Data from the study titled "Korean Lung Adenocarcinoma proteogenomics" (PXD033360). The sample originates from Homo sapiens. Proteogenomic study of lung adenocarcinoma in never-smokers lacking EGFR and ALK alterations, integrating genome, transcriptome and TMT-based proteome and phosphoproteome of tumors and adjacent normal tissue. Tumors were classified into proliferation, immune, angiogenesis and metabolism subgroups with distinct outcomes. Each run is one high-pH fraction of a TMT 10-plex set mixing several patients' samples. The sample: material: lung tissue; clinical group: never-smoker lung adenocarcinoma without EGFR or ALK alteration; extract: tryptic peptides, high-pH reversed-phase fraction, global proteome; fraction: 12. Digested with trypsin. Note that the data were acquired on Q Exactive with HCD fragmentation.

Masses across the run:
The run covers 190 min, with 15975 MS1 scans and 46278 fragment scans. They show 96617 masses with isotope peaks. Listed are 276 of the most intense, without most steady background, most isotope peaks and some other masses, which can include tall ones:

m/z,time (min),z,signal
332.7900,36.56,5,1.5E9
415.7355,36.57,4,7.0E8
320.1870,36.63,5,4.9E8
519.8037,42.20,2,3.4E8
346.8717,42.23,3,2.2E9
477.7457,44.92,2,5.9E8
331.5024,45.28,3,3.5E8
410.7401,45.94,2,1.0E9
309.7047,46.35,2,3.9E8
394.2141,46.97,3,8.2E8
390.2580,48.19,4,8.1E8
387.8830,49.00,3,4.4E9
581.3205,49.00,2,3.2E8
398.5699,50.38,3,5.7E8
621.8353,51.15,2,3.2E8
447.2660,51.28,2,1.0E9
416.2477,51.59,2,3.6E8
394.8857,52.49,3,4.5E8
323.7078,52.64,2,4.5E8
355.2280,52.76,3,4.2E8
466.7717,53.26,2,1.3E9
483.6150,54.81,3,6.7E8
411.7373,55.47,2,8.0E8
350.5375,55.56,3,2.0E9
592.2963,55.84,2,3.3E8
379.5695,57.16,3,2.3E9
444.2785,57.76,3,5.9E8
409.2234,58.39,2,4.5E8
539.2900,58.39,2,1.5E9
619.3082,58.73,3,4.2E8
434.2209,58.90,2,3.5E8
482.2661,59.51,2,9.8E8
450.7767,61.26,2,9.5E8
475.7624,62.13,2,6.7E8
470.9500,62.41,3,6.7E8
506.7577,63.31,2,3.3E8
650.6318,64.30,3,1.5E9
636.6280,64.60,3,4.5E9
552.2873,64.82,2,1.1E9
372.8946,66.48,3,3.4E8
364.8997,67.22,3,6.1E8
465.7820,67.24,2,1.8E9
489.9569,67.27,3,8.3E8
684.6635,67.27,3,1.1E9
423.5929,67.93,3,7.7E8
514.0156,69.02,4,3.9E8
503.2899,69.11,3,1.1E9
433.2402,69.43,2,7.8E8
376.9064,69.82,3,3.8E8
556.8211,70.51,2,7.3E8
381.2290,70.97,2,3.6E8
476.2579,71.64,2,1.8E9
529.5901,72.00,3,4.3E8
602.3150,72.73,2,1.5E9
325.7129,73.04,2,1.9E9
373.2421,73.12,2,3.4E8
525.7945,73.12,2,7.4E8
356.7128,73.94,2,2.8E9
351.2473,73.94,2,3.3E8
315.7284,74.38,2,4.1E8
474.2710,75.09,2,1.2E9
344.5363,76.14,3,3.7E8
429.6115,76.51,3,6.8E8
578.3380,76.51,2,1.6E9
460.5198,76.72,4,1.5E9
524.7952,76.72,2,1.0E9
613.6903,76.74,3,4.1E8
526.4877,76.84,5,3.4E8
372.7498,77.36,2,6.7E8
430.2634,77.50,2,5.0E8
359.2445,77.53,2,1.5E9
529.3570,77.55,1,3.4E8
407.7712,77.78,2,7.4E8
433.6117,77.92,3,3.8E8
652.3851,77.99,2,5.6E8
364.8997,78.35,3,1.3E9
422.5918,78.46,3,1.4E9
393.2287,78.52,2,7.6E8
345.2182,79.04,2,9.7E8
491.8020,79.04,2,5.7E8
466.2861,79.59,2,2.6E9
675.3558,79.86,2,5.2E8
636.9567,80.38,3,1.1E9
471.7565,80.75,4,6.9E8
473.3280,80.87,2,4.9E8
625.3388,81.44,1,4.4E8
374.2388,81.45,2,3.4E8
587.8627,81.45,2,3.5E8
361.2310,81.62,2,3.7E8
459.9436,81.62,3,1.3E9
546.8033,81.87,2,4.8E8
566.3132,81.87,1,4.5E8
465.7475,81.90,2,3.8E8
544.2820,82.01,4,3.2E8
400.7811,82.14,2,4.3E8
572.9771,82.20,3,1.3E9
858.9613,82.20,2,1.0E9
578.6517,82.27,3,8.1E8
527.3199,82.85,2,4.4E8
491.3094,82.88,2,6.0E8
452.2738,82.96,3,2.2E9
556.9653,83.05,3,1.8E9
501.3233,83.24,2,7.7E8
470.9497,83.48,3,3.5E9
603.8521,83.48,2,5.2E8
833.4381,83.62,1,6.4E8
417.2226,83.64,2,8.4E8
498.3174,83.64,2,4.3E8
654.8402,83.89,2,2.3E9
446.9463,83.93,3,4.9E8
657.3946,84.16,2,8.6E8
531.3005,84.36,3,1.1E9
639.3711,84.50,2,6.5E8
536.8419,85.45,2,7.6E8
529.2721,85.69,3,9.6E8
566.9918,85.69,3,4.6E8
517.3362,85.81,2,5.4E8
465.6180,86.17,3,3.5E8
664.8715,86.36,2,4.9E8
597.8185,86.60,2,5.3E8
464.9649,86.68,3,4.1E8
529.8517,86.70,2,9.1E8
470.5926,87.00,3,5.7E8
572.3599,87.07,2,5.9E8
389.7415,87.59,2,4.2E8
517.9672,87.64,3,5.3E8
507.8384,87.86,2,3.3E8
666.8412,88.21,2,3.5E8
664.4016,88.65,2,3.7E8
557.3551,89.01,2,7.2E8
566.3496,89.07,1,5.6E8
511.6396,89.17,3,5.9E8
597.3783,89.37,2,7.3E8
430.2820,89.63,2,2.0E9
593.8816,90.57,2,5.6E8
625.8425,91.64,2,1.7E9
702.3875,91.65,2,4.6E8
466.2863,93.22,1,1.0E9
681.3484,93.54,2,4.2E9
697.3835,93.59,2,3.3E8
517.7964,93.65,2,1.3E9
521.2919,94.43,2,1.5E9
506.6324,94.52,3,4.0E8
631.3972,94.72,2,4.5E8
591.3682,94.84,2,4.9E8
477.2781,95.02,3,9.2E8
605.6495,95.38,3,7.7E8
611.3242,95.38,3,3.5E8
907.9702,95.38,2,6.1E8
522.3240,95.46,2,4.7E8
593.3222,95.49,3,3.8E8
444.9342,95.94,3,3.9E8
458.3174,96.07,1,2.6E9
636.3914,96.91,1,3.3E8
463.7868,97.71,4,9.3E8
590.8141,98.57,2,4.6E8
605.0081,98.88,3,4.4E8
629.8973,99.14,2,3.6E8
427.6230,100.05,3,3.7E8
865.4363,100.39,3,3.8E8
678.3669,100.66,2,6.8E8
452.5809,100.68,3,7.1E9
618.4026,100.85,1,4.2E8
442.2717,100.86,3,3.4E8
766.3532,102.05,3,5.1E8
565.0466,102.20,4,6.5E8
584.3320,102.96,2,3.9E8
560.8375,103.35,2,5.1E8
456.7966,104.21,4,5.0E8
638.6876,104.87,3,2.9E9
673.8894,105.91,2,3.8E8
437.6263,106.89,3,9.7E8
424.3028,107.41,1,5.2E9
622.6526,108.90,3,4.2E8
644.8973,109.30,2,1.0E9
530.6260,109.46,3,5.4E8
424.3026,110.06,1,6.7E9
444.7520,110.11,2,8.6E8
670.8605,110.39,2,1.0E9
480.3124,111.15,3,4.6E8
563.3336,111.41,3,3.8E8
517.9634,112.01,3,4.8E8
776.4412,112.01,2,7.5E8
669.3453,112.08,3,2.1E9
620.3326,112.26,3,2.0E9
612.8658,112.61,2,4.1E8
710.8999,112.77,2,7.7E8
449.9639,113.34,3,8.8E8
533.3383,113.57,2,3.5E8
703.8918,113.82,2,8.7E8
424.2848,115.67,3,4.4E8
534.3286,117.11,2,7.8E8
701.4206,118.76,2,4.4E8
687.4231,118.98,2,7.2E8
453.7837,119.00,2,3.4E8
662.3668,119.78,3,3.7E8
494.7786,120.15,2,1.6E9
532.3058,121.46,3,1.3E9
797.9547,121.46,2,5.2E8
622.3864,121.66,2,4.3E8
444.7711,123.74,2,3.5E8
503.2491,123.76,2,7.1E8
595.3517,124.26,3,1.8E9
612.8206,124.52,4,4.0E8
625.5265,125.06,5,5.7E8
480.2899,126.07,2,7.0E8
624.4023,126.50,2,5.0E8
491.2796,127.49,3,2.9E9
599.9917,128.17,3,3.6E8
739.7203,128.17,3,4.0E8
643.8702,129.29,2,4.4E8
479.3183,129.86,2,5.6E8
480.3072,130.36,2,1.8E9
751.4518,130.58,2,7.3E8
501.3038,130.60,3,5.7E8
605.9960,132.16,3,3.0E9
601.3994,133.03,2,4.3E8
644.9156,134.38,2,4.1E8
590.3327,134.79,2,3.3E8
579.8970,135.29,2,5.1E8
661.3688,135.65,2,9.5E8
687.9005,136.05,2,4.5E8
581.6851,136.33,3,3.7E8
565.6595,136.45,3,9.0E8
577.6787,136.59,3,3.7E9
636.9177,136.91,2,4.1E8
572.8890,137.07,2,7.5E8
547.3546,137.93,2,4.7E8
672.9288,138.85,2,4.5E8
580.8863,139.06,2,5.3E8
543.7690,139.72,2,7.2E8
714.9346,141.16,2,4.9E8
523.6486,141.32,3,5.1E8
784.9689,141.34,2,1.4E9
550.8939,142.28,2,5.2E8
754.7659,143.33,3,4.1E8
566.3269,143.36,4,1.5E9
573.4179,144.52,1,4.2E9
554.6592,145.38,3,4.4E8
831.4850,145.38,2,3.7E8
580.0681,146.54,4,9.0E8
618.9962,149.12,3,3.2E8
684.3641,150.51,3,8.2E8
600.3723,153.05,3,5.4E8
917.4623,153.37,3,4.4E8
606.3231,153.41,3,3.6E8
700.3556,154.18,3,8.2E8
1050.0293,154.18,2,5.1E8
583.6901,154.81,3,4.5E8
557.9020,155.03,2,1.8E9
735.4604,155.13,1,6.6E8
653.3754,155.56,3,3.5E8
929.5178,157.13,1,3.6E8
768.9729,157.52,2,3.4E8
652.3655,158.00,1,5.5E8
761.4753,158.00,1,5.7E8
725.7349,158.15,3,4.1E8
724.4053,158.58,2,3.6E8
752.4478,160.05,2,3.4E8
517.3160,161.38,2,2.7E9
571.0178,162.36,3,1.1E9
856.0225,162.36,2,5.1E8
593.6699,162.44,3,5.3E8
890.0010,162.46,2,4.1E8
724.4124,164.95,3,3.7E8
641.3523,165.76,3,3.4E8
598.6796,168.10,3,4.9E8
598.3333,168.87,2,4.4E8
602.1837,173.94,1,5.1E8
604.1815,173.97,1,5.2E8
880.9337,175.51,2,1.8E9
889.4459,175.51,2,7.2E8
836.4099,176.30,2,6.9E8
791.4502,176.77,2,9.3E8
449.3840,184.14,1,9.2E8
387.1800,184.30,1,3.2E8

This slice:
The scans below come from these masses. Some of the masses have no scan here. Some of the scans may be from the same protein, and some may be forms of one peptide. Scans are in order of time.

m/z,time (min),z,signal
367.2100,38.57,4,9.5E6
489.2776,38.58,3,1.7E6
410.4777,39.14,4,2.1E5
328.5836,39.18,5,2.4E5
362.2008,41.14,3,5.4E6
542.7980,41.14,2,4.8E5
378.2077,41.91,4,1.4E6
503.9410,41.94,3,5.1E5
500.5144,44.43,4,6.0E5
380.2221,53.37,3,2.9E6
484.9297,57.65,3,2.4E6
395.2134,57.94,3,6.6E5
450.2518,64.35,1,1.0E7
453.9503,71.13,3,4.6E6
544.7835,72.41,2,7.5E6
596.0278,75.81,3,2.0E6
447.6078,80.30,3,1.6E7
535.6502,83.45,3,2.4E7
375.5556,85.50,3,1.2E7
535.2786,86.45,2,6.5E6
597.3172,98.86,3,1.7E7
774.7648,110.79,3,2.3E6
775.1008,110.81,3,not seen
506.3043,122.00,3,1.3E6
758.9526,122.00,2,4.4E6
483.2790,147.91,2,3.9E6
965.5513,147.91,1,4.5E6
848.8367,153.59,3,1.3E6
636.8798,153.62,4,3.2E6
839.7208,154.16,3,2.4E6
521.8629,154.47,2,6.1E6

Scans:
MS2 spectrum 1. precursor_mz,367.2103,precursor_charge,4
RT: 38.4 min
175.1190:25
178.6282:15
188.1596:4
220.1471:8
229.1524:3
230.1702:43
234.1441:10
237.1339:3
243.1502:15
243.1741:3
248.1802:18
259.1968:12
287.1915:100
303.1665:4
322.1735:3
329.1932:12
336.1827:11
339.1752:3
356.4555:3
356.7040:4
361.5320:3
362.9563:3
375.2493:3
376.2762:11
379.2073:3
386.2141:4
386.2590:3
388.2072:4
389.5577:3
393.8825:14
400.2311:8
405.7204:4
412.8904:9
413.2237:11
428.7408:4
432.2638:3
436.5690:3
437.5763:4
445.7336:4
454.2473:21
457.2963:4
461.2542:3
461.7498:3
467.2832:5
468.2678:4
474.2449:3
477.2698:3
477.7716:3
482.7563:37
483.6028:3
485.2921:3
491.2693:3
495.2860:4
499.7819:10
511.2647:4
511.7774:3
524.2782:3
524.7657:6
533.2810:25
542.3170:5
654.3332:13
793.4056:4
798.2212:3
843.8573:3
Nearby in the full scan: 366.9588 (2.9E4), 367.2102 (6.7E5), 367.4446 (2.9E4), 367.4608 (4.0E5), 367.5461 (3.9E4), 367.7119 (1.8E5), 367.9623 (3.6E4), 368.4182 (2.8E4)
Matches:
1) [TMT6plex]-GPTGPRGERGPR (prob. 0.99)
From: Collagen alpha-1(V) chain (COL5A1, P20908)
Fragment matches: b(1)+ at 287.1915 | cleaved tag at 230.1702 | b(8)-NH3++ at 482.7563 | y(1)+ at 175.1190 | y(10)-NH3++ at 533.2810 | y(8)-NH3++ at 454.2473 | y(4)++ at 243.1502 | y(11)+++ at 393.8825 | y(6)-NH3+ at 654.3332 | a(1)+ at 259.1968 | y(3)+ at 329.1932 | y(6)++ at 336.1827 | b(4)+ at 542.3170 | b(3)-H2O+ at 467.2832 | y(4)-NH3+ at 468.2678 | a(3)+ at 457.2963 | y(7)-NH3++ at 405.7204 | b(8)++ at 491.2693 | y(10)+++ at 361.5320 | b(3)+ at 485.2921 | precursor-NH3++++ at 362.9563

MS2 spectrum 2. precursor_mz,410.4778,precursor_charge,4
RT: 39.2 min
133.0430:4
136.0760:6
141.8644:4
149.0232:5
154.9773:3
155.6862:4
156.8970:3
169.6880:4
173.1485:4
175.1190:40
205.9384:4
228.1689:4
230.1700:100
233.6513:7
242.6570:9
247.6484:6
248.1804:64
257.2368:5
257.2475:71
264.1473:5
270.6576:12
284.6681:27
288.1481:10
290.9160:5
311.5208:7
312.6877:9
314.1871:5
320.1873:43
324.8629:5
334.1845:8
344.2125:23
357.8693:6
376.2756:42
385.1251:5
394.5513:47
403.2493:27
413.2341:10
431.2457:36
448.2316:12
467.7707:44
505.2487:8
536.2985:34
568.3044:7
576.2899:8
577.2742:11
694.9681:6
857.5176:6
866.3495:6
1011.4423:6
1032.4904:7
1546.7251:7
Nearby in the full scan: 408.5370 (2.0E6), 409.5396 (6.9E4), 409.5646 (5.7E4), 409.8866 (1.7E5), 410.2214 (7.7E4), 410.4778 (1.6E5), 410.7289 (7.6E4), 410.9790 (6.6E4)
Matches:
1) [TMT6plex]-NSHHEC[Carbamidomethyl]IRK[TMT6plex] (prob. 0.99)
From: Ankycorbin (RAI14, Q9P0K7)
Fragment matches: cleaved tag at 230.1700 | y(5)++ at 467.7707 | y(1)+ at 376.2756 | b(2)+ at 431.2457 | y(6)++ at 536.2985 | y(4)++ at 403.2493 | b(1)+ at 344.2125 | b(2)-H2O+ at 413.2341 | b(3)+ at 568.3044 | y(6)+++ at 357.8693 | immonium C(cam) at 133.0430

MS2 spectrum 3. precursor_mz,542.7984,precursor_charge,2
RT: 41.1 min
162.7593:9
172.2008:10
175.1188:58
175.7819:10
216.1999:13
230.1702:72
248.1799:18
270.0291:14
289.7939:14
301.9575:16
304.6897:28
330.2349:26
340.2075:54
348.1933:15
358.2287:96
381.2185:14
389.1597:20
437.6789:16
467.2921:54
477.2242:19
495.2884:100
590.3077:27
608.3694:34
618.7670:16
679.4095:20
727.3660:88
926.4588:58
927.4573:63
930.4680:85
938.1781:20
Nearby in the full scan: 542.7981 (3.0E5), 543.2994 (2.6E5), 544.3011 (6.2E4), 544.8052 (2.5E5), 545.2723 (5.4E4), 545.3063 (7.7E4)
Matches:
1) [TMT6plex]-QHLAC[Carbamidomethyl]AR (prob. 0.98)
From: NF-kappa-B inhibitor epsilon (NFKBIE, O00221)
Fragment matches: b(2)+ at 495.2884 | b(1)+ at 358.2287 | y(6)+ at 727.3660 | cleaved tag at 230.1702 | y(1)+ at 175.1188 | a(2)+ at 467.2921 | b(4)++ at 340.2075 | b(3)+ at 608.3694 | y(5)+ at 590.3077 | a(1)+ at 330.2349 | b(4)+ at 679.4095 | y(3)-NH3+ at 389.1597 | y(4)+ at 477.2242

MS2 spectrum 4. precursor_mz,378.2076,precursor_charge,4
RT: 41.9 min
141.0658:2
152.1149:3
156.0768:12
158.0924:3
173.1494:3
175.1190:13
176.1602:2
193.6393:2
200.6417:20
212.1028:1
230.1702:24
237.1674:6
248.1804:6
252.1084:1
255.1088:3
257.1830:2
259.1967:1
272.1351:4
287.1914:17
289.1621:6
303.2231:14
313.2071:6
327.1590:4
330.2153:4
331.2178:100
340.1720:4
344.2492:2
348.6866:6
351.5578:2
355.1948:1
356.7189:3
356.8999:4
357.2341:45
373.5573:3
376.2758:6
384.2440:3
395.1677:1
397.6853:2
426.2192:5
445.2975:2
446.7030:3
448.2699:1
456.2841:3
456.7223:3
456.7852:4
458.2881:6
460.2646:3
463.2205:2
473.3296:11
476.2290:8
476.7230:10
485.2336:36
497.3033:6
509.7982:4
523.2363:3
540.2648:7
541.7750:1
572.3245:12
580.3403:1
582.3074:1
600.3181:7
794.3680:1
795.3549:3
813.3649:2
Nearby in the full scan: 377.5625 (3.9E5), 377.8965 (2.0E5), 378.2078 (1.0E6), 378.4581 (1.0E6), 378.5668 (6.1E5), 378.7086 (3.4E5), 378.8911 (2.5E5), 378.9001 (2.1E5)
Matches:
1) [TMT6plex]-TPIGTDRNHNR (prob. 0.99)
From: Tyrosine-protein kinase BAZ1B (BAZ1B, Q9UIG0)
Fragment matches: b(1)+ at 331.2178 | y(8)++ at 485.2336 | cleaved tag at 230.1702 | a(1)+ at 303.2231 | y(1)+ at 175.1190 | y(8)-NH3++ at 476.7230 | y(8)-H2O++ at 476.2290 | y(4)+ at 540.2648 | y(2)+ at 289.1621 | y(5)++ at 348.6866 | y(3)+ at 426.2192 | y(2)-NH3+ at 272.1351 | y(5)-NH3++ at 340.1720 | y(4)-NH3+ at 523.2363 | y(7)++ at 456.7223 | y(1)-NH3+ at 158.0924 | y(6)-NH3++ at 397.6853 | y(9)++ at 541.7750 | int NH at 252.1084 | y(6)-NH3+ at 794.3680

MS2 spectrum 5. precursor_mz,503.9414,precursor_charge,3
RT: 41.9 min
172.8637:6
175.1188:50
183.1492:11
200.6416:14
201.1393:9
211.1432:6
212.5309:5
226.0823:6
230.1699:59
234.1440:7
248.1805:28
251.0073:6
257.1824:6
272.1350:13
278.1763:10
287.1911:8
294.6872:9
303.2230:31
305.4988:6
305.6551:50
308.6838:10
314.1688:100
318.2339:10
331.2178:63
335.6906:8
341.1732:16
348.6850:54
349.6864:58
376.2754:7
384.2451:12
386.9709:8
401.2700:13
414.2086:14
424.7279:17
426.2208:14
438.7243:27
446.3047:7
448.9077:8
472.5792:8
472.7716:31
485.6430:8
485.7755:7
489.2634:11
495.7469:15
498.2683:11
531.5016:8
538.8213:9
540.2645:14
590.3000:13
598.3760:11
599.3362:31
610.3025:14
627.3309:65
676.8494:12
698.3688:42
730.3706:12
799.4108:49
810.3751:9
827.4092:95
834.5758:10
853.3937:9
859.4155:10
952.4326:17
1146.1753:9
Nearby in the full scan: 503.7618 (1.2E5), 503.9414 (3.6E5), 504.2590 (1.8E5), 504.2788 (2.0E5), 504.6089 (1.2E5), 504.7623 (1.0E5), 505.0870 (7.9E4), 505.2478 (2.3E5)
Same neutral mass as scan 4, at another charge and at about the same time. Shared peaks include that scan's b(1)+, y(1)+, y(3)+, y(4)+ and y(5)++.
Matches:
1) [TMT6plex]-TPIGTDRNHNR (prob. 0.99)
From: Tyrosine-protein kinase BAZ1B (BAZ1B, Q9UIG0)
Fragment matches: b(1)+ at 331.2178 | cleaved tag at 230.1699 | y(5)++ at 348.6850 | y(1)+ at 175.1188 | a(1)+ at 303.2230 | y(8)-NH3+ at 952.4326 | y(3)+ at 426.2208 | y(4)+ at 540.2645 | y(10)++ at 590.3000 | y(2)-NH3+ at 272.1350 | precursor-NH3+++ at 498.2683 | b(4)+ at 598.3760 | b(7)++ at 485.7755

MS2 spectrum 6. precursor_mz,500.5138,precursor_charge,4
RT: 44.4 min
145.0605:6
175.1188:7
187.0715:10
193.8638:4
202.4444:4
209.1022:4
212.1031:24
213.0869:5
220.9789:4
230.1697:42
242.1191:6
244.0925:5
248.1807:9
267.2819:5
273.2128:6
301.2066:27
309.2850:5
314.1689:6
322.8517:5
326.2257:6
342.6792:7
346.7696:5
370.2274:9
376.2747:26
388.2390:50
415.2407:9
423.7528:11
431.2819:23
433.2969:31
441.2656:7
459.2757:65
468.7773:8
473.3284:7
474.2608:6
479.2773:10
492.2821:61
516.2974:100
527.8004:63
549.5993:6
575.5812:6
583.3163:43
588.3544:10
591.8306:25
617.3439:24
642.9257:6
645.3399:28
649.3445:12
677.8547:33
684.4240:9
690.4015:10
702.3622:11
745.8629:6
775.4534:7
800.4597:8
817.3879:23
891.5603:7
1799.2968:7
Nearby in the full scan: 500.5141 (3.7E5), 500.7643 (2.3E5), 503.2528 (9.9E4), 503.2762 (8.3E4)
Matches:
1) [TMT6plex]-ASAGEGDQAHREQGK[TMT6plex] (prob. 0.99)
From: Synemin (SYNM, O15061)
Fragment matches: b(4)+ at 516.2974 | b(3)+ at 459.2757 | y(7)++ at 527.8004 | y(6)++ at 492.2821 | b(2)+ at 388.2390 | y(8)-NH3++ at 583.3163 | cleaved tag at 230.1697 | y(10)++ at 677.8547 | y(2)+ at 433.2969 | b(5)+ at 645.3399 | b(1)+ at 301.2066 | y(1)+ at 376.2747 | y(8)++ at 591.8306 | a(5)+ at 617.3439 | a(3)+ at 431.2819 | b(7)+ at 817.3879 | y(9)++ at 649.3445 | y(5)++ at 423.7528 | b(6)+ at 702.3622 | y(4)+ at 690.4015 | int GE at 187.0715 | b(2)-H2O+ at 370.2274 | y(5)-NH3++ at 415.2407 | b(3)-H2O+ at 441.2656 | a(1)+ at 273.2128 | int DQ at 244.0925 | int AH at 209.1022

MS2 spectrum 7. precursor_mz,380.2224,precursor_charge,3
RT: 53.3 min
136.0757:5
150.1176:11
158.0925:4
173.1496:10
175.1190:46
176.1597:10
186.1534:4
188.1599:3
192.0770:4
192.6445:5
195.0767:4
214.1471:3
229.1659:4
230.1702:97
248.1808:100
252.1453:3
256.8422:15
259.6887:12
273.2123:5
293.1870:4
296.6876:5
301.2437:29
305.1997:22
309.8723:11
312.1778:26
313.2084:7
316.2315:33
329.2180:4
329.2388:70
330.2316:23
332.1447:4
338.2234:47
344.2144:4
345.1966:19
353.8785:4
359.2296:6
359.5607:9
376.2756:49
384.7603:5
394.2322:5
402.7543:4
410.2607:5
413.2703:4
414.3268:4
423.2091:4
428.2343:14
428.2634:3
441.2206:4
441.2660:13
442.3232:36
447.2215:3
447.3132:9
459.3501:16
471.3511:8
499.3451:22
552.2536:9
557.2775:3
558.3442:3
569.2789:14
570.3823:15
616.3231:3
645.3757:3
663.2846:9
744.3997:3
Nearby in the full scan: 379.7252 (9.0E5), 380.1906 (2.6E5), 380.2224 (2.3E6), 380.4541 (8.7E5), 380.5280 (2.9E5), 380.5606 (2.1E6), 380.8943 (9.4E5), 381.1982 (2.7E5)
Matches:
1) [TMT6plex]-VLQQEHR (prob. 0.99)
From: Protein mono-ADP-ribosyltransferase PARP10 (PARP10, Q53GL7)
Fragment matches: cleaved tag at 230.1702 | b(1)+ at 329.2388 | y(1)+ at 175.1190 | b(2)+ at 442.3232 | a(1)+ at 301.2437 | y(2)+ at 312.1778 | b(3)+ at 570.3823 | y(4)+ at 569.2789 | y(4)-NH3+ at 552.2536 | y(3)-H2O+ at 423.2091 | y(1)-NH3+ at 158.0925 | y(3)+ at 441.2206 | a(2)+ at 414.3268

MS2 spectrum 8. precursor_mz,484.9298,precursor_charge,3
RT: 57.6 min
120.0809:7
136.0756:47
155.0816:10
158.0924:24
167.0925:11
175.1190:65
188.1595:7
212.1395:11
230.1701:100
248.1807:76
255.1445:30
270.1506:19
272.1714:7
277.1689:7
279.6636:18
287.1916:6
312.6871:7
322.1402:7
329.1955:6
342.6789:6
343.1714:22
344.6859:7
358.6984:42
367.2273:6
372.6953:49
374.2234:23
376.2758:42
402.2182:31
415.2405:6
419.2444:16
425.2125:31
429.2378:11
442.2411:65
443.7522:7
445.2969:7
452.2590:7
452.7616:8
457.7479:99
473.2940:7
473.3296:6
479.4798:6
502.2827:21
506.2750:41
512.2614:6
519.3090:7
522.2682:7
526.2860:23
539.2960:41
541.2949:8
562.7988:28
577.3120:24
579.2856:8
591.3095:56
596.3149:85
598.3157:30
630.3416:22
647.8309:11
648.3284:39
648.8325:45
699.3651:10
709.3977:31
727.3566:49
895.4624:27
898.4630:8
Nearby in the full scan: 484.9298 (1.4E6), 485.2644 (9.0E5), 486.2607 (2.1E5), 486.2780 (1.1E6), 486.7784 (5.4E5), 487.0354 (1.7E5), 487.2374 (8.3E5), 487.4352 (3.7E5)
Matches:
1) [TMT6plex]-GDRGEIGPP[Oxidation]GPR (prob. 0.90)
From: Collagen alpha-1(V) chain (COL5A1, P20908)
Fragment matches: cleaved tag at 230.1701 | b(7)++ at 457.7479 | y(6)+ at 596.3149 | y(1)+ at 175.1190 | y(4)+ at 442.2411 | b(10)++ at 591.3095 | b(5)-NH3+ at 727.3566 | b(5)++ at 372.6953 | b(8)++ at 506.2750 | y(5)+ at 539.2960 | b(2)+ at 402.2182 | y(7)+ at 709.3977 | y(4)-NH3+ at 425.2125 | y(2)-NH3+ at 255.1445 | b(4)-NH3+ at 598.3157 | b(9)++ at 562.7988 | y(9)+ at 895.4624 | y(1)-NH3+ at 158.0924 | y(10)++ at 526.2860 | a(2)+ at 374.2234 | int RGE at 343.1714 | y(5)++ at 270.1506 | b(3)++ at 279.6636 | b(6)++ at 429.2378 | int GP at 155.0816 | y(6)-NH3+ at 579.2856 | b(3)-NH3+ at 541.2949 | y(2)+ at 272.1714 | y(5)-NH3+ at 522.2682 | y(3)+ at 329.1955 | b(1)+ at 287.1916

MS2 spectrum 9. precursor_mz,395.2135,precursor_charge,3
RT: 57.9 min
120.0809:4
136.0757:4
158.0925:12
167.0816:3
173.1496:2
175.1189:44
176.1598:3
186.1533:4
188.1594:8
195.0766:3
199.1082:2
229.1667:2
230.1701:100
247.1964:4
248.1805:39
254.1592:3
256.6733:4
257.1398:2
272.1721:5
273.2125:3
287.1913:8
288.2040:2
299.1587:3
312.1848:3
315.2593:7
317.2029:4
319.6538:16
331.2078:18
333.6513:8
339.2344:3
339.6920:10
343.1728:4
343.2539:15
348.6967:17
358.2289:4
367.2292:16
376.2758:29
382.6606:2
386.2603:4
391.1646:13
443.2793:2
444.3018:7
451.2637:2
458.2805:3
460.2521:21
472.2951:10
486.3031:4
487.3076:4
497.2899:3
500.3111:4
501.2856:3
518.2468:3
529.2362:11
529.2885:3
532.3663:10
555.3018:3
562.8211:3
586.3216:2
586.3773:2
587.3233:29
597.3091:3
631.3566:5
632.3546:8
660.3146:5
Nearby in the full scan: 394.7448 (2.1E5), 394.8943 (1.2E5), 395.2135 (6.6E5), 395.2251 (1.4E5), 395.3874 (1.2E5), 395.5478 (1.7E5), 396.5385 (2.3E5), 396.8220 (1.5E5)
Matches: no confident match

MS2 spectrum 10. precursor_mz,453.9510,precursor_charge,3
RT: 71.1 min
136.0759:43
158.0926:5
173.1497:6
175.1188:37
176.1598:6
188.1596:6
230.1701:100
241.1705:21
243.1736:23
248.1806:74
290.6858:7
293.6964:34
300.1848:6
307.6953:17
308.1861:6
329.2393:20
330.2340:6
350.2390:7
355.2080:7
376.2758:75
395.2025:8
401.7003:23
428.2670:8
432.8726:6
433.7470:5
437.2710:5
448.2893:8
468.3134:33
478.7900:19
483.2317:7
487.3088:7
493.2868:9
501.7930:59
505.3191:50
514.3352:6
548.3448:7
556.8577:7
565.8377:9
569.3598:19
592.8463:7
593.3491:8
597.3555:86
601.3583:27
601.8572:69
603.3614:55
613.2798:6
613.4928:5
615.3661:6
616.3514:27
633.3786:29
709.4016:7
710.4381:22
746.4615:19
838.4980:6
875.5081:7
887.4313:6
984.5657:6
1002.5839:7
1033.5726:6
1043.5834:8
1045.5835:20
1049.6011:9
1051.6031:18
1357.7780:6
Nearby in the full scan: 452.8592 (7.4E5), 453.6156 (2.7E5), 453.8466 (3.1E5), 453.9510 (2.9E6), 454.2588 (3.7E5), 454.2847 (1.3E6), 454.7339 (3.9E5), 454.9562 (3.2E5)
Matches:
1) [TMT6plex]-VREIQEK[TMT6plex] (prob. 0.99)
From: Dynamin-like GTPase OPA1, mitochondrial (OPA1, O60313)
Fragment matches: cleaved tag at 230.1701 | b(3)-NH3+ at 597.3555 | y(1)+ at 376.2758 | y(2)+ at 505.3191 | b(2)-NH3+ at 468.3134 | y(3)+ at 633.3786 | y(3)-NH3+ at 616.3514 | b(2)++ at 243.1736 | b(4)-NH3+ at 710.4381 | b(1)+ at 329.2393 | y(4)+ at 746.4615 | b(3)++ at 307.6953 | b(5)++ at 428.2670 | y(5)+ at 875.5081 | y(2)-H2O+ at 487.3088 | y(3)-H2O++ at 308.1861 | b(5)-NH3+ at 838.4980 | y(3)-H2O+ at 615.3661 | b(6)+ at 984.5657

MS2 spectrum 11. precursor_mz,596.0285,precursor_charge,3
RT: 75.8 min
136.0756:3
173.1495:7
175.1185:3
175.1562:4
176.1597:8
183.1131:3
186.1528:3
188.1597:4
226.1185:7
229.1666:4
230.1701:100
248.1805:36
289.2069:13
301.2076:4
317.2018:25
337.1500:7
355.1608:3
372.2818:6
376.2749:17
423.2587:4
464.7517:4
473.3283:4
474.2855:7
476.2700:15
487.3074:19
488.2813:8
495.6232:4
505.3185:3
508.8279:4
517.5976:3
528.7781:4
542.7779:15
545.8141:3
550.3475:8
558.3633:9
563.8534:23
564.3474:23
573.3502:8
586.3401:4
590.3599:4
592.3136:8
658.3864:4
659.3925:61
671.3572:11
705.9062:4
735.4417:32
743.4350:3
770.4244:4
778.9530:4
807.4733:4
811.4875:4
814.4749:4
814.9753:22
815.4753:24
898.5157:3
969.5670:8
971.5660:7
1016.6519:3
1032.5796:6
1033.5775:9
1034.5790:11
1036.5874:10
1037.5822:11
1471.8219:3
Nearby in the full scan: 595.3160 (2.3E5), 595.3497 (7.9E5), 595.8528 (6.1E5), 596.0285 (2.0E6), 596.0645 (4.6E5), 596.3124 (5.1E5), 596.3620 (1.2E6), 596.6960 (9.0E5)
Matches:
1) [TMT6plex]-SPQEVK[TMT6plex]PGEK[TMT6plex] (prob. 0.99)
From: Disintegrin and metalloproteinase domain-containing protein 17 (ADAM17, P78536)
Fragment matches: cleaved tag at 230.1701 | y(4)+ at 659.3925 | y(9)++ at 735.4417 | b(1)+ at 317.2018 | b(6)++ at 564.3474 | y(2)-H2O+ at 487.3074 | y(1)+ at 376.2749 | a(1)+ at 289.2069 | b(4)+ at 671.3572 | y(6)++ at 558.3633 | int PQE-H2O at 337.1500 | b(9)++ at 705.9062 | y(5)++ at 508.8279 | b(5)+ at 770.4244 | int PQEVK[TMT6plex] at 811.4875 | y(2)+ at 505.3185 | int PQE at 355.1608 | y(5)+ at 1016.6519

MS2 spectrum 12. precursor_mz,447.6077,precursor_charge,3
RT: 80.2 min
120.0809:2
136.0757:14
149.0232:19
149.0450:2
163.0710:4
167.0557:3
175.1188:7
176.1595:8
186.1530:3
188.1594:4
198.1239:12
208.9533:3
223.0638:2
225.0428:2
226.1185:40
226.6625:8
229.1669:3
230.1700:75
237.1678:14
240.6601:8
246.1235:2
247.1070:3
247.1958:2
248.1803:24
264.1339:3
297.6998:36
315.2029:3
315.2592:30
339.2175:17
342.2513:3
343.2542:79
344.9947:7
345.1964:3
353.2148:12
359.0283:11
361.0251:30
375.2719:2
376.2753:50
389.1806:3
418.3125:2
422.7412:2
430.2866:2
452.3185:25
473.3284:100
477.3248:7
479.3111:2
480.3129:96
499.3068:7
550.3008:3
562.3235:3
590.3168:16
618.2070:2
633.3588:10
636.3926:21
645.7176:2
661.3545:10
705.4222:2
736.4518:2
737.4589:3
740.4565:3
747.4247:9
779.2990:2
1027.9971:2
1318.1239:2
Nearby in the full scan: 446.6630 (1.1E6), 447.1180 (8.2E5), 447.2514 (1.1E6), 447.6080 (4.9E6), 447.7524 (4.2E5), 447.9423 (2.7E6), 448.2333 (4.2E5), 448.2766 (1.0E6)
Matches:
1) [TMT6plex]-IHPQYPK[TMT6plex] (prob. 0.95)
From: Hexokinase HKDC1 (HKDC1, Q2TB90)
Fragment matches: y(2)+ at 473.3284 | b(2)+ at 480.3129 | b(1)+ at 343.2542 | cleaved tag at 230.1700 | y(1)+ at 376.2753 | int PQ at 226.1185 | a(1)+ at 315.2592 | a(2)+ at 452.3185 | y(3)+ at 636.3926 | immonium Y at 136.0757 | y(2)++ at 237.1678 | int PQ-CO at 198.1239 | b(4)++ at 353.2148 | y(4)-NH3+ at 747.4247 | b(2)++ at 240.6601 | int PQY at 389.1806 | y(5)-NH3++ at 422.7412 | b(4)+ at 705.4222

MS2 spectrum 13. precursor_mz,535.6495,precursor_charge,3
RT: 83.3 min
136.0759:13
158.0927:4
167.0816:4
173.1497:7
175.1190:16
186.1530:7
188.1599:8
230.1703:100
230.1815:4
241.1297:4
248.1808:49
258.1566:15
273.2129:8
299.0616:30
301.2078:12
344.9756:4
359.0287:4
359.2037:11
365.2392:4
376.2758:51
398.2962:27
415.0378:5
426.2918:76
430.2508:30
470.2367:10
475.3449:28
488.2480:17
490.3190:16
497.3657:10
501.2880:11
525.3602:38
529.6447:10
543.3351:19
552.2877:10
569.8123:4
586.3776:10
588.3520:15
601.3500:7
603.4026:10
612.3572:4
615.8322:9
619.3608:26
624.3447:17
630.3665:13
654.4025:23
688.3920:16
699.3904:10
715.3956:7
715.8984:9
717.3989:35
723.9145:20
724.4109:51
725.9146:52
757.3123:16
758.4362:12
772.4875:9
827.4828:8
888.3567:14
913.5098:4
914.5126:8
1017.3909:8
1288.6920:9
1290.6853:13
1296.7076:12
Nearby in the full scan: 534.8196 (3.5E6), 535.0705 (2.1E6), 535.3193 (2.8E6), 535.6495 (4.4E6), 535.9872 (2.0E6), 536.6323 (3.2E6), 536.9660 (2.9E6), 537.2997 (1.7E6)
Matches:
1) [TMT6plex]-AEISSIRENK[TMT6plex] (prob. 0.99)
From: Ankycorbin (RAI14, Q9P0K7)
Fragment matches: cleaved tag at 230.1703 | y(1)+ at 376.2758 | b(5)+ at 717.3989 | b(2)+ at 430.2508 | y(3)+ at 619.3608 | b(3)+ at 543.3351 | y(2)+ at 490.3190 | y(8)++ at 588.3520 | b(4)+ at 630.3665 | y(4)-NH3+ at 758.4362 | b(1)+ at 301.2078 | precursor-H2O+++ at 529.6447 | b(5)-H2O+ at 699.3904 | a(1)+ at 273.2129 | y(3)-H2O+ at 601.3500 | b(4)-H2O+ at 612.3572

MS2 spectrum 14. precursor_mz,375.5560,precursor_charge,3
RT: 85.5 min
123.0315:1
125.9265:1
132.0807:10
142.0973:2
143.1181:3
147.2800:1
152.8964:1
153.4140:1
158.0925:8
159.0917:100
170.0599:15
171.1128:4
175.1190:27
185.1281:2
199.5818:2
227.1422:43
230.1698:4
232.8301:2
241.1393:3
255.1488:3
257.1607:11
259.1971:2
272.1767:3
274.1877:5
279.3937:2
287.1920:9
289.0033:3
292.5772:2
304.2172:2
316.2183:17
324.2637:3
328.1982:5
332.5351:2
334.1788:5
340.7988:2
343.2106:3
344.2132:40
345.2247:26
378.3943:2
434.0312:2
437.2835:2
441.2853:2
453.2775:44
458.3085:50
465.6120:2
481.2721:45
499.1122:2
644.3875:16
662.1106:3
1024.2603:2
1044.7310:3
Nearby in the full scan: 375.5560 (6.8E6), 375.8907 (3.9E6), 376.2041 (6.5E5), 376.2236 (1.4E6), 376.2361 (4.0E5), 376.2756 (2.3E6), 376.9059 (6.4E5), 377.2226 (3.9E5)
Matches:
1) [TMT6plex]-GGHWLAVR (prob. 0.99)
From: Tight junction protein ZO-3 (TJP3, O95049)
Fragment matches: immonium W at 159.0917 | y(4)+ at 458.3085 | b(3)+ at 481.2721 | a(3)+ at 453.2775 | b(2)+ at 344.2132 | y(1)+ at 175.1190 | y(3)+ at 345.2247 | a(2)+ at 316.2183 | y(5)+ at 644.3875 | y(2)-NH3+ at 257.1607 | b(1)+ at 287.1920 | y(1)-NH3+ at 158.0925 | y(3)-NH3+ at 328.1982 | b(4)++ at 334.1788 | y(2)+ at 274.1877 | int AV at 171.1128 | cleaved tag at 230.1698 | int AV-CO at 143.1181 | b(3)++ at 241.1393 | a(1)+ at 259.1971 | int LA at 185.1281 | y(4)-NH3+ at 441.2853

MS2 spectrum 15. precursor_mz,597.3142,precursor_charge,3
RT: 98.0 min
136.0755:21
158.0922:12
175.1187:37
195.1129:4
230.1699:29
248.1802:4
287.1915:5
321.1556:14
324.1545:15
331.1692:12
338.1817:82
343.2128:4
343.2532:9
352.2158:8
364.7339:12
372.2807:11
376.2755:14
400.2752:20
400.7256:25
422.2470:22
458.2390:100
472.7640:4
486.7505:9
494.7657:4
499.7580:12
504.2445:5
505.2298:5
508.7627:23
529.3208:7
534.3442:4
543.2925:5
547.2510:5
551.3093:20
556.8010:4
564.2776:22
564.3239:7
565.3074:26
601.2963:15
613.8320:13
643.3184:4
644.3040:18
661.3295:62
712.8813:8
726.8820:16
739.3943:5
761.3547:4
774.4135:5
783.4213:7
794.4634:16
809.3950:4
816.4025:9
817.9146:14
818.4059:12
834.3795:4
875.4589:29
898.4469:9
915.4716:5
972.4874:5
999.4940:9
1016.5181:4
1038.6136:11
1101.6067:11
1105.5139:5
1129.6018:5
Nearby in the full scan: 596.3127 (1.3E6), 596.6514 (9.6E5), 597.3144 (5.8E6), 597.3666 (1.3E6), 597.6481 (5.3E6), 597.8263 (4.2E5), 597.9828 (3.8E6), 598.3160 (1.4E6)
Matches:
1) [TMT6plex]-LGERDDTIPPEYR (prob. 0.99)
From: Calpastatin (CAST, P20810)
Fragment matches: b(6)++ at 458.2390 | y(2)+ at 338.1817 | y(5)+ at 661.3295 | y(1)+ at 175.1187 | cleaved tag at 230.1699 | y(7)+ at 875.4589 | b(8)++ at 565.3074 | b(5)++ at 400.7256 | b(7)++ at 508.7627 | y(4)+ at 564.2776 | immonium Y at 136.0755 | b(2)+ at 400.2752 | y(5)-NH3+ at 644.3040 | b(11)++ at 726.8820 | int PPE at 324.1545 | y(2)-NH3+ at 321.1556 | b(9)++ at 613.8320 | b(7)-H2O++ at 499.7580 | y(5)++ at 331.1692 | y(1)-NH3+ at 158.0922 | a(2)+ at 372.2807 | a(8)+ at 1101.6067 | b(7)-NH3+ at 999.4940 | b(1)+ at 343.2532 | b(6)-NH3+ at 898.4469 | b(3)+ at 529.3208 | b(5)-NH3+ at 783.4213 | y(6)+ at 774.4135 | y(9)+ at 1105.5139 | y(4)-NH3+ at 547.2510 | b(6)+ at 915.4716 | b(8)+ at 1129.6018 | b(7)+ at 1016.5181 | y(5)-H2O+ at 643.3184 | b(4)++ at 343.2128 | int PP at 195.1129

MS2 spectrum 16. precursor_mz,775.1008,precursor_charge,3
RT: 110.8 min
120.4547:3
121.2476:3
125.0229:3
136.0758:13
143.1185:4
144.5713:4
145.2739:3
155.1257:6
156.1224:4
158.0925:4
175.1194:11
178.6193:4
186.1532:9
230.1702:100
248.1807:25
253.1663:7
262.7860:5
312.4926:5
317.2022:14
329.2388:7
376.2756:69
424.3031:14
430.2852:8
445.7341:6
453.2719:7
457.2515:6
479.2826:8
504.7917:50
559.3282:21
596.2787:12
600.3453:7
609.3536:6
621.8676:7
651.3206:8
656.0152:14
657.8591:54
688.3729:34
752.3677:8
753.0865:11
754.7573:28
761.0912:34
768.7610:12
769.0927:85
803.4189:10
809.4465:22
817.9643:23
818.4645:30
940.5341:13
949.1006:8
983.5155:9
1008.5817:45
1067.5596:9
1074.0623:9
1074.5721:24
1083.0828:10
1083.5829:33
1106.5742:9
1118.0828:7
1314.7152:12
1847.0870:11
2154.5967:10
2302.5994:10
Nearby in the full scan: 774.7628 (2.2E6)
Matches:
1) [TMT6plex]-SLEELRLEDYQANRK[TMT6plex] via the M+1 peak (prob. 0.99)
From: Nuclear pore complex protein Nup98-Nup96 (NUP98, P52948)
Fragment matches: cleaved tag at 230.1702 | precursor-NH3+++ at 769.0927 | y(1)+ at 376.2756 | b(9)++ at 657.8591 | y(6)++ at 504.7917 | y(6)+ at 1008.5817 | b(4)+ at 688.3729 | y(11)++ 13C at 818.4645 | y(11)++ at 817.9643 | y(11)-NH3++ at 809.4465 | b(3)+ at 559.3282 | b(1)+ at 317.2022 | b(6)-NH3+ at 940.5341 | immonium Y at 136.0758 | precursor-H2O+++ at 768.7610 | b(9)+ at 1314.7152 | b(11)++ at 803.4189 | y(7)-NH3+ at 1106.5742 | b(6)++ at 479.2826 | b(2)+ at 430.2852 | b(8)++ at 600.3453

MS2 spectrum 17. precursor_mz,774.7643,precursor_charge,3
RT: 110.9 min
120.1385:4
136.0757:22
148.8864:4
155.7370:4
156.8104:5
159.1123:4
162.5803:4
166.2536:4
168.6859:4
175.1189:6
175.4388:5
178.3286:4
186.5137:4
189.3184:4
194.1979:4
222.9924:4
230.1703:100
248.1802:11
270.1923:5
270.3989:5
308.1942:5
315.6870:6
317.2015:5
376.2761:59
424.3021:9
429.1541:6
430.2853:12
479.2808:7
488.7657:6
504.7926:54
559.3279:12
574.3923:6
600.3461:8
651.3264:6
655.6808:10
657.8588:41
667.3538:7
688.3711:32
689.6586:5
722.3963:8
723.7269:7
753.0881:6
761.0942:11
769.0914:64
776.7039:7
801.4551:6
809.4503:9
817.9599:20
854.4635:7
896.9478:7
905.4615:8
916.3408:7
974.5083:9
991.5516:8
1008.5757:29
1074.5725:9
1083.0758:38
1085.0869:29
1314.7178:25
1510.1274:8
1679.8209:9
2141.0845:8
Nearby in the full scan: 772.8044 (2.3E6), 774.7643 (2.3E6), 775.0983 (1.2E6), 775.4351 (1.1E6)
Matches:
1) [TMT6plex]-SLEELRLEDYQANRK[TMT6plex] (prob. 0.99)
From: Nuclear pore complex protein Nup98-Nup96 (NUP98, P52948)
Fragment matches: cleaved tag at 230.1703 | precursor-NH3+++ at 769.0914 | y(1)+ at 376.2761 | y(6)++ at 504.7926 | b(9)++ at 657.8588 | b(4)+ at 688.3711 | y(6)+ at 1008.5757 | b(9)+ at 1314.7178 | immonium Y at 136.0757 | y(11)++ at 817.9599 | b(2)+ at 430.2853 | b(3)+ at 559.3279 | y(11)-NH3++ at 809.4503 | y(6)-NH3+ at 991.5516 | b(8)++ at 600.3461 | b(6)++ at 479.2808 | b(5)+ at 801.4551 | b(1)+ at 317.2015 | int LR at 270.1923

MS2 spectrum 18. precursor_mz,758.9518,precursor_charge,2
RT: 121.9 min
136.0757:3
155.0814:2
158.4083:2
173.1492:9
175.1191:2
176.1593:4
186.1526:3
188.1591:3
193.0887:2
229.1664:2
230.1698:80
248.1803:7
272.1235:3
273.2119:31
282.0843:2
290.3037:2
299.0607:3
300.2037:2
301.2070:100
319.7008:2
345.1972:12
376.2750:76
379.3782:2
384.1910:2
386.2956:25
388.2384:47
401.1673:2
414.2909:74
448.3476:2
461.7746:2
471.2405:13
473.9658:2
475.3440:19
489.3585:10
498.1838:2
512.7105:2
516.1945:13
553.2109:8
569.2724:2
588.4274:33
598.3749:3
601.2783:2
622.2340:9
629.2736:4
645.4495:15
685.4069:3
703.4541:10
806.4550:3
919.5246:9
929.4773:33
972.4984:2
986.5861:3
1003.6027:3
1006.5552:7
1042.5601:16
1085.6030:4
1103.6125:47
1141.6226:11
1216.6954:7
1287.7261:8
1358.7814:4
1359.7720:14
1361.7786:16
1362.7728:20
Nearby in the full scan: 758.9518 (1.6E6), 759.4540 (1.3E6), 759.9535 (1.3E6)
Matches:
1) [TMT6plex]-ALPSSEDLVK[TMT6plex] (prob. 0.99)
From: Dynamin-like GTPase OPA1, mitochondrial (OPA1, O60313)
Fragment matches: b(1)+ at 301.2070 | cleaved tag at 230.1698 | y(1)+ at 376.2750 | b(2)+ at 414.2909 | y(8)+ at 1103.6125 | b(7)+ at 929.4773 | y(3)+ at 588.4274 | a(1)+ at 273.2119 | a(2)+ at 386.2956 | y(2)+ at 475.3440 | b(8)+ at 1042.5601 | int PSSED at 516.1945 | b(9)+ at 1141.6226 | y(4)+ at 703.4541 | y(6)+ at 919.5246 | y(9)+ at 1216.6954 | y(7)+ at 1006.5552 | y(8)-H2O+ at 1085.6030 | int PSSEDL at 629.2736 | b(5)+ at 685.4069 | int PSS at 272.1235 | b(4)+ at 598.3749 | int PSSE at 401.1673

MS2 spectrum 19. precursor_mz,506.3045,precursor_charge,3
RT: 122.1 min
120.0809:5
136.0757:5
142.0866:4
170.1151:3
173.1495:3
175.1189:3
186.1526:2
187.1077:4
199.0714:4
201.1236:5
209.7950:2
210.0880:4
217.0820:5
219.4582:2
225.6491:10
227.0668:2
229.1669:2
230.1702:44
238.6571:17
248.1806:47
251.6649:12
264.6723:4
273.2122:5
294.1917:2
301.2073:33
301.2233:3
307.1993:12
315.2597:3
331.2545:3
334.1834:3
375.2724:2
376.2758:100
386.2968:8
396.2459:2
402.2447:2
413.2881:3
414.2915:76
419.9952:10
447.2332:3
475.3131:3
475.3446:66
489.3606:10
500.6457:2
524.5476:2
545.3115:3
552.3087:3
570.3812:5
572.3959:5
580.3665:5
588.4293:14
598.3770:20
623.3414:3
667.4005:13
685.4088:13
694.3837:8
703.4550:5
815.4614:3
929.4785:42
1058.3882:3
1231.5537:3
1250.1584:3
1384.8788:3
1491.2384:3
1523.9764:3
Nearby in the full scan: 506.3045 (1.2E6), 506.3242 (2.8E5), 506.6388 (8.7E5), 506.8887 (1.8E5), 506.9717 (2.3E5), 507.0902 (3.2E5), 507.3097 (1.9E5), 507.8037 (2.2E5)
The same neutral mass as scan 18, in a different charge state and at about the same time. The peaks in common include that scan's b(2)+, b(4)+, b(5)+, b(7)+, y(1)+, y(2)+, y(3)+ and y(4)+.
Matches:
1) [TMT6plex]-ALPSSEDLVK[TMT6plex] (prob. 0.99)
From: Dynamin-like GTPase OPA1, mitochondrial (OPA1, O60313)
Fragment matches: y(1)+ at 376.2758 | b(2)+ at 414.2915 | y(2)+ at 475.3446 | cleaved tag at 230.1702 | b(7)+ at 929.4785 | b(1)+ at 301.2073 | b(4)+ at 598.3770 | y(3)+ at 588.4293 | b(5)-H2O+ at 667.4005 | b(5)+ at 685.4088 | a(2)+ at 386.2968 | y(4)+ at 703.4550 | b(4)-H2O+ at 580.3665 | a(4)+ at 570.3812 | a(1)+ at 273.2122 | int SE at 217.0820 | int SE-H2O at 199.0714 | y(8)++ at 552.3087

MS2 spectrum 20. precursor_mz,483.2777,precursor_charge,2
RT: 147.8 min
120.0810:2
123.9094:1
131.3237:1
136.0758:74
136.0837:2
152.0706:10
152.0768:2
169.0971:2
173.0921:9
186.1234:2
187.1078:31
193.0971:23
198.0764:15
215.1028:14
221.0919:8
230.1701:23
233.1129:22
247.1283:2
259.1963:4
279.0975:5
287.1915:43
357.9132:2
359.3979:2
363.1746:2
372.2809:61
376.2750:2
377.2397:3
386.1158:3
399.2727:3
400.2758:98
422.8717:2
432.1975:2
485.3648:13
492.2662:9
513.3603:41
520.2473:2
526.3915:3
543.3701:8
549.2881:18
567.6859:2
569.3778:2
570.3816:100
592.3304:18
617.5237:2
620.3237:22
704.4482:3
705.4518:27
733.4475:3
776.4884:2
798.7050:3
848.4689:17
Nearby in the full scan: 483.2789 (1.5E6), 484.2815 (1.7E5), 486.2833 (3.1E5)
Matches:
1) [TMT6plex]-GIIGYDV (prob. 0.98)
From: ATP synthase F(0) complex subunit g, mitochondrial (ATP5MG, O75964)
Fragment matches: b(4)+ at 570.3816 | b(2)+ at 400.2758 | immonium Y at 136.0758 | a(2)+ at 372.2809 | b(1)+ at 287.1915 | b(3)+ at 513.3603 | a(5)+ at 705.4518 | cleaved tag at 230.1701 | int GY-CO at 193.0971 | y(2)+ at 233.1129 | b(6)+ at 848.4689 | y(2)-H2O+ at 215.1028 | a(3)+ at 485.3648 | int GY at 221.0919 | int YD at 279.0975 | a(1)+ at 259.1963 | b(5)+ at 733.4475

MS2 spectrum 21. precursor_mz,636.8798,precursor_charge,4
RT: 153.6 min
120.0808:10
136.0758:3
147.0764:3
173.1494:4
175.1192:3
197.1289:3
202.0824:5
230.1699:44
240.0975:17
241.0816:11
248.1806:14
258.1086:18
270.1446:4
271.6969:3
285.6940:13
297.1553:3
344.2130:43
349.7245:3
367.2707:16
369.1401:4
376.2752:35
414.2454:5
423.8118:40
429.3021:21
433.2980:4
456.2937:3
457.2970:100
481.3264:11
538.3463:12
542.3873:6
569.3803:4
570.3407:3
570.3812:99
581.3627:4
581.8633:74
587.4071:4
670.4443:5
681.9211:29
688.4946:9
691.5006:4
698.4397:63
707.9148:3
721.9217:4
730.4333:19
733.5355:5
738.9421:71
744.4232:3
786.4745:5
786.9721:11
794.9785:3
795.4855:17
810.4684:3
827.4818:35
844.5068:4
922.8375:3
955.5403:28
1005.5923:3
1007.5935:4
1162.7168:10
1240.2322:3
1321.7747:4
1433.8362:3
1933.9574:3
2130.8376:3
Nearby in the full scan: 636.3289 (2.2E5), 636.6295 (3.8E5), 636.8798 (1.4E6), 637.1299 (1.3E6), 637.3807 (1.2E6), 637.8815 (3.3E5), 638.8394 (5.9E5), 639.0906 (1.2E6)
Matches:
1) [TMT6plex]-NLLQEQLNSLSNDIK[TMT6plex]K[TMT6plex] (prob. 0.99)
From: WD repeat-containing protein 11 (WDR11, Q9BZH6)
Fragment matches: b(2)+ at 457.2970 | b(3)+ at 570.3812 | y(6)++ at 581.8633 | y(9)++ at 738.9421 | b(4)+ at 698.4397 | cleaved tag at 230.1699 | b(1)+ at 344.2130 | y(3)++ at 423.8118 | y(1)+ at 376.2752 | b(5)+ at 827.4818 | y(8)++ at 681.9211 | b(6)+ at 955.5403 | a(2)+ at 429.3021 | y(9)-NH3++ at 730.4333 | int QE at 258.1086 | int QE-H2O at 240.0975 | y(10)++ at 795.4855 | y(2)++ at 367.2707 | y(5)++ at 538.3463 | y(10)-NH3++ at 786.9721 | y(4)++ at 481.3264 | y(6)+ at 1162.7168 | a(3)+ at 542.3873 | y(2)+ at 733.5355 | y(10)-H2O++ at 786.4745 | int NS at 202.0824 | a(4)+ at 670.4443

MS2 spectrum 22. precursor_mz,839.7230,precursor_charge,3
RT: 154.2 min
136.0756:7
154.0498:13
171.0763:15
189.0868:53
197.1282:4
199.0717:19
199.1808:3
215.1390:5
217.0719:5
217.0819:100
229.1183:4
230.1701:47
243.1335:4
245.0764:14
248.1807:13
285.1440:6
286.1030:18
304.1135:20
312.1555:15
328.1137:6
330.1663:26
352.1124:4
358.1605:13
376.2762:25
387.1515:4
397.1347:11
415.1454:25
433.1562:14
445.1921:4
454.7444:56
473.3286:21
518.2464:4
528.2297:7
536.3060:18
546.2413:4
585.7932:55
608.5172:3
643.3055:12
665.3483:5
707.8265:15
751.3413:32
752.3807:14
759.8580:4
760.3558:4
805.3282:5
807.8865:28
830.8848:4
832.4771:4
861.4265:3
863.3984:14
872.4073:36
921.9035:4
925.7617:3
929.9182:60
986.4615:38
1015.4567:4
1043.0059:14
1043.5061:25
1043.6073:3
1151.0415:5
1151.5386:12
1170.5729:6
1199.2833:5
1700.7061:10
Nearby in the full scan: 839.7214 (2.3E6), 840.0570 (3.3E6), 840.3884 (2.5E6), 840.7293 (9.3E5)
Matches:
1) SESELIDELSEDFDRSEC[Carbamidomethyl]K[TMT6plex] (prob. 0.99)
From: Calpastatin (CAST, P20810)
Fragment matches: b(2)+ at 217.0819 | y(13)++ at 929.9182 | y(5)++ at 454.7444 | y(7)++ at 585.7932 | a(2)+ at 189.0868 | cleaved tag at 230.1701 | y(14)++ at 986.4615 | y(12)++ at 872.4073 | y(10)++ at 751.3413 | y(11)++ at 807.8865 | int SEL at 330.1663 | y(15)++ 13C at 1043.5061 | y(1)+ at 376.2762 | b(4)-H2O+ at 415.1454 | b(3)+ at 304.1135 | b(2)-H2O+ at 199.0717 | b(3)-H2O+ at 286.1030 | y(2)+ at 536.3060 | y(9)++ at 707.8265 | int SEL-H2O at 312.1555 | b(4)+ at 433.1562 | y(12)-H2O++ at 863.3984 | y(4)+ at 752.3807 | y(15)++ at 1043.0059 | int DE at 245.0764 | int IDE at 358.1605 | y(8)++ at 643.3055 | y(17)++ 13C at 1151.5386 | b(5)-H2O+ at 528.2297 | y(7)+ at 1170.5729 | y(17)++ at 1151.0415 | int EL-CO at 215.1390 | y(3)+ at 665.3483 | int DELS at 445.1921 | a(5)+ at 518.2464 | b(5)+ at 546.2413 | int EL at 243.1335 | int ID at 229.1183

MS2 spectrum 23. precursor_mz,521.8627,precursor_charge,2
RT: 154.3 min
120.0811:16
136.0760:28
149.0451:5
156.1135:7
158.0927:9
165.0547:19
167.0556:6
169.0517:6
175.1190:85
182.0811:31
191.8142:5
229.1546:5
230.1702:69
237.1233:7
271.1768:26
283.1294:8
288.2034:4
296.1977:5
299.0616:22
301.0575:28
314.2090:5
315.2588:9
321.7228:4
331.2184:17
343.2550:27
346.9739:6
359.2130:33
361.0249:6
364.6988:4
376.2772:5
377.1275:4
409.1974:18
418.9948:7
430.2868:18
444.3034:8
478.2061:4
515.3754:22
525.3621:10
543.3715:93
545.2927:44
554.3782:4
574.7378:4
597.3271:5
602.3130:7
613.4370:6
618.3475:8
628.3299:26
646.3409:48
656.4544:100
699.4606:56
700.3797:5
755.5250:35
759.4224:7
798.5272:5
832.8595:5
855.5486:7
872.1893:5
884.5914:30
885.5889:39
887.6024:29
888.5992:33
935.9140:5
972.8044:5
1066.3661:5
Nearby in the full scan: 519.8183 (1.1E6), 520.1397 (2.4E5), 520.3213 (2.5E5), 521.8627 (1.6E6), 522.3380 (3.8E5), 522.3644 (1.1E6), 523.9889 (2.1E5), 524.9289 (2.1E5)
Matches:
1) [TMT6plex]-LSLLVLR (prob. 0.95)
From: Tight junction protein ZO-3 (TJP3, O95049)
Fragment matches: b(4)+ at 656.4544 | b(3)+ at 543.3715 | y(1)+ at 175.1190 | cleaved tag at 230.1702 | b(5)+ at 755.5250 | b(1)+ at 343.2550 | y(2)-NH3+ at 271.1768 | a(3)+ at 515.3754 | b(2)+ at 430.2868 | b(3)-H2O+ at 525.3621 | a(1)+ at 315.2588 | y(1)-NH3+ at 158.0927 | y(5)+ at 613.4370 | int SLL-H2O at 296.1977 | int SLL at 314.2090 | y(2)+ at 288.2034

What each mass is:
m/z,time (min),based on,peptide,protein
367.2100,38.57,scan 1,[TMT6plex]-GPTGPRGERGPR,COL5A1
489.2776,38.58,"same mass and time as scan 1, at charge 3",[TMT6plex]-GPTGPRGERGPR,COL5A1
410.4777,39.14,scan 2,[TMT6plex]-NSHHEC[Carbamidomethyl]IRK[TMT6plex],RAI14
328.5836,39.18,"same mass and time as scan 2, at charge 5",[TMT6plex]-NSHHEC[Carbamidomethyl]IRK[TMT6plex],RAI14
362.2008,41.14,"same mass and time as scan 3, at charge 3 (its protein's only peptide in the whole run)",[TMT6plex]-QHLAC[Carbamidomethyl]AR,NFKBIE (rests on one peptide)
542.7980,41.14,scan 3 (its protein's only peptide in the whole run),[TMT6plex]-QHLAC[Carbamidomethyl]AR,NFKBIE (rests on one peptide)
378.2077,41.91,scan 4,[TMT6plex]-TPIGTDRNHNR,BAZ1B
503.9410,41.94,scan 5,[TMT6plex]-TPIGTDRNHNR,BAZ1B
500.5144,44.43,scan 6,[TMT6plex]-ASAGEGDQAHREQGK[TMT6plex],SYNM
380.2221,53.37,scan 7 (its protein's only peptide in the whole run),[TMT6plex]-VLQQEHR,PARP10 (rests on one peptide)
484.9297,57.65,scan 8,[TMT6plex]-GDRGEIGPP[Oxidation]GPR,COL5A1
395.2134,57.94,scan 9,not assigned,-
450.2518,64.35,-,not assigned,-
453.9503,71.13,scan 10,[TMT6plex]-VREIQEK[TMT6plex],OPA1
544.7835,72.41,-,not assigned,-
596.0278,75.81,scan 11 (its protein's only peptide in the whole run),[TMT6plex]-SPQEVK[TMT6plex]PGEK[TMT6plex],ADAM17 (rests on one peptide)
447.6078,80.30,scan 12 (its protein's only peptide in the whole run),[TMT6plex]-IHPQYPK[TMT6plex],HKDC1 (rests on one peptide)
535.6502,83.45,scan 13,[TMT6plex]-AEISSIRENK[TMT6plex],RAI14
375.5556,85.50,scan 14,[TMT6plex]-GGHWLAVR,TJP3
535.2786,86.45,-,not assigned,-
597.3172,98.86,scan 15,[TMT6plex]-LGERDDTIPPEYR,CAST
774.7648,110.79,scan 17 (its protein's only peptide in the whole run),[TMT6plex]-SLEELRLEDYQANRK[TMT6plex],NUP98 (rests on one peptide)
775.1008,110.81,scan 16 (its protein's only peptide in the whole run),[TMT6plex]-SLEELRLEDYQANRK[TMT6plex] via the M+1 peak,NUP98 (rests on one peptide)
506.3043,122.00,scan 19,[TMT6plex]-ALPSSEDLVK[TMT6plex],OPA1
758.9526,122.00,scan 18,[TMT6plex]-ALPSSEDLVK[TMT6plex],OPA1
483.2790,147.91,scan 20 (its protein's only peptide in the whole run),[TMT6plex]-GIIGYDV,ATP5MG (rests on one peptide)
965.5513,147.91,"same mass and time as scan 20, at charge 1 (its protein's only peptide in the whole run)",[TMT6plex]-GIIGYDV,ATP5MG (rests on one peptide)
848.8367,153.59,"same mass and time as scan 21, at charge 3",[TMT6plex]-NLLQEQLNSLSNDIK[TMT6plex]K[TMT6plex],WDR11
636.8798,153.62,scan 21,[TMT6plex]-NLLQEQLNSLSNDIK[TMT6plex]K[TMT6plex],WDR11
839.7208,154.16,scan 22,SESELIDELSEDFDRSEC[Carbamidomethyl]K[TMT6plex],CAST
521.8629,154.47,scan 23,[TMT6plex]-LSLLVLR,TJP3

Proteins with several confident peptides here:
- Scans 1 and 8: 2 peptides of Collagen alpha-1(V) chain (COL5A1, P20908). These scans cover residues 826-837 and 913-924 of its 1838 residues.
- Scans 2 and 13: 2 peptides of Ankycorbin (RAI14, Q9P0K7). These scans cover residues 96-104 and 314-323 of its 980 residues.
- Scans 10, 18 and 19: 2 peptides of Dynamin-like GTPase OPA1, mitochondrial (OPA1, O60313). These scans cover residues 155-164 and 942-948 of its 960 residues.
- Scans 14 and 23: 2 peptides of Tight junction protein ZO-3 (TJP3, O95049). These scans cover residues 264-270 and 519-526 of its 919 residues.
- Scans 15 and 22: 2 peptides of Calpastatin (CAST, P20810). These scans cover residues 364-382 and 607-619 of its 708 residues.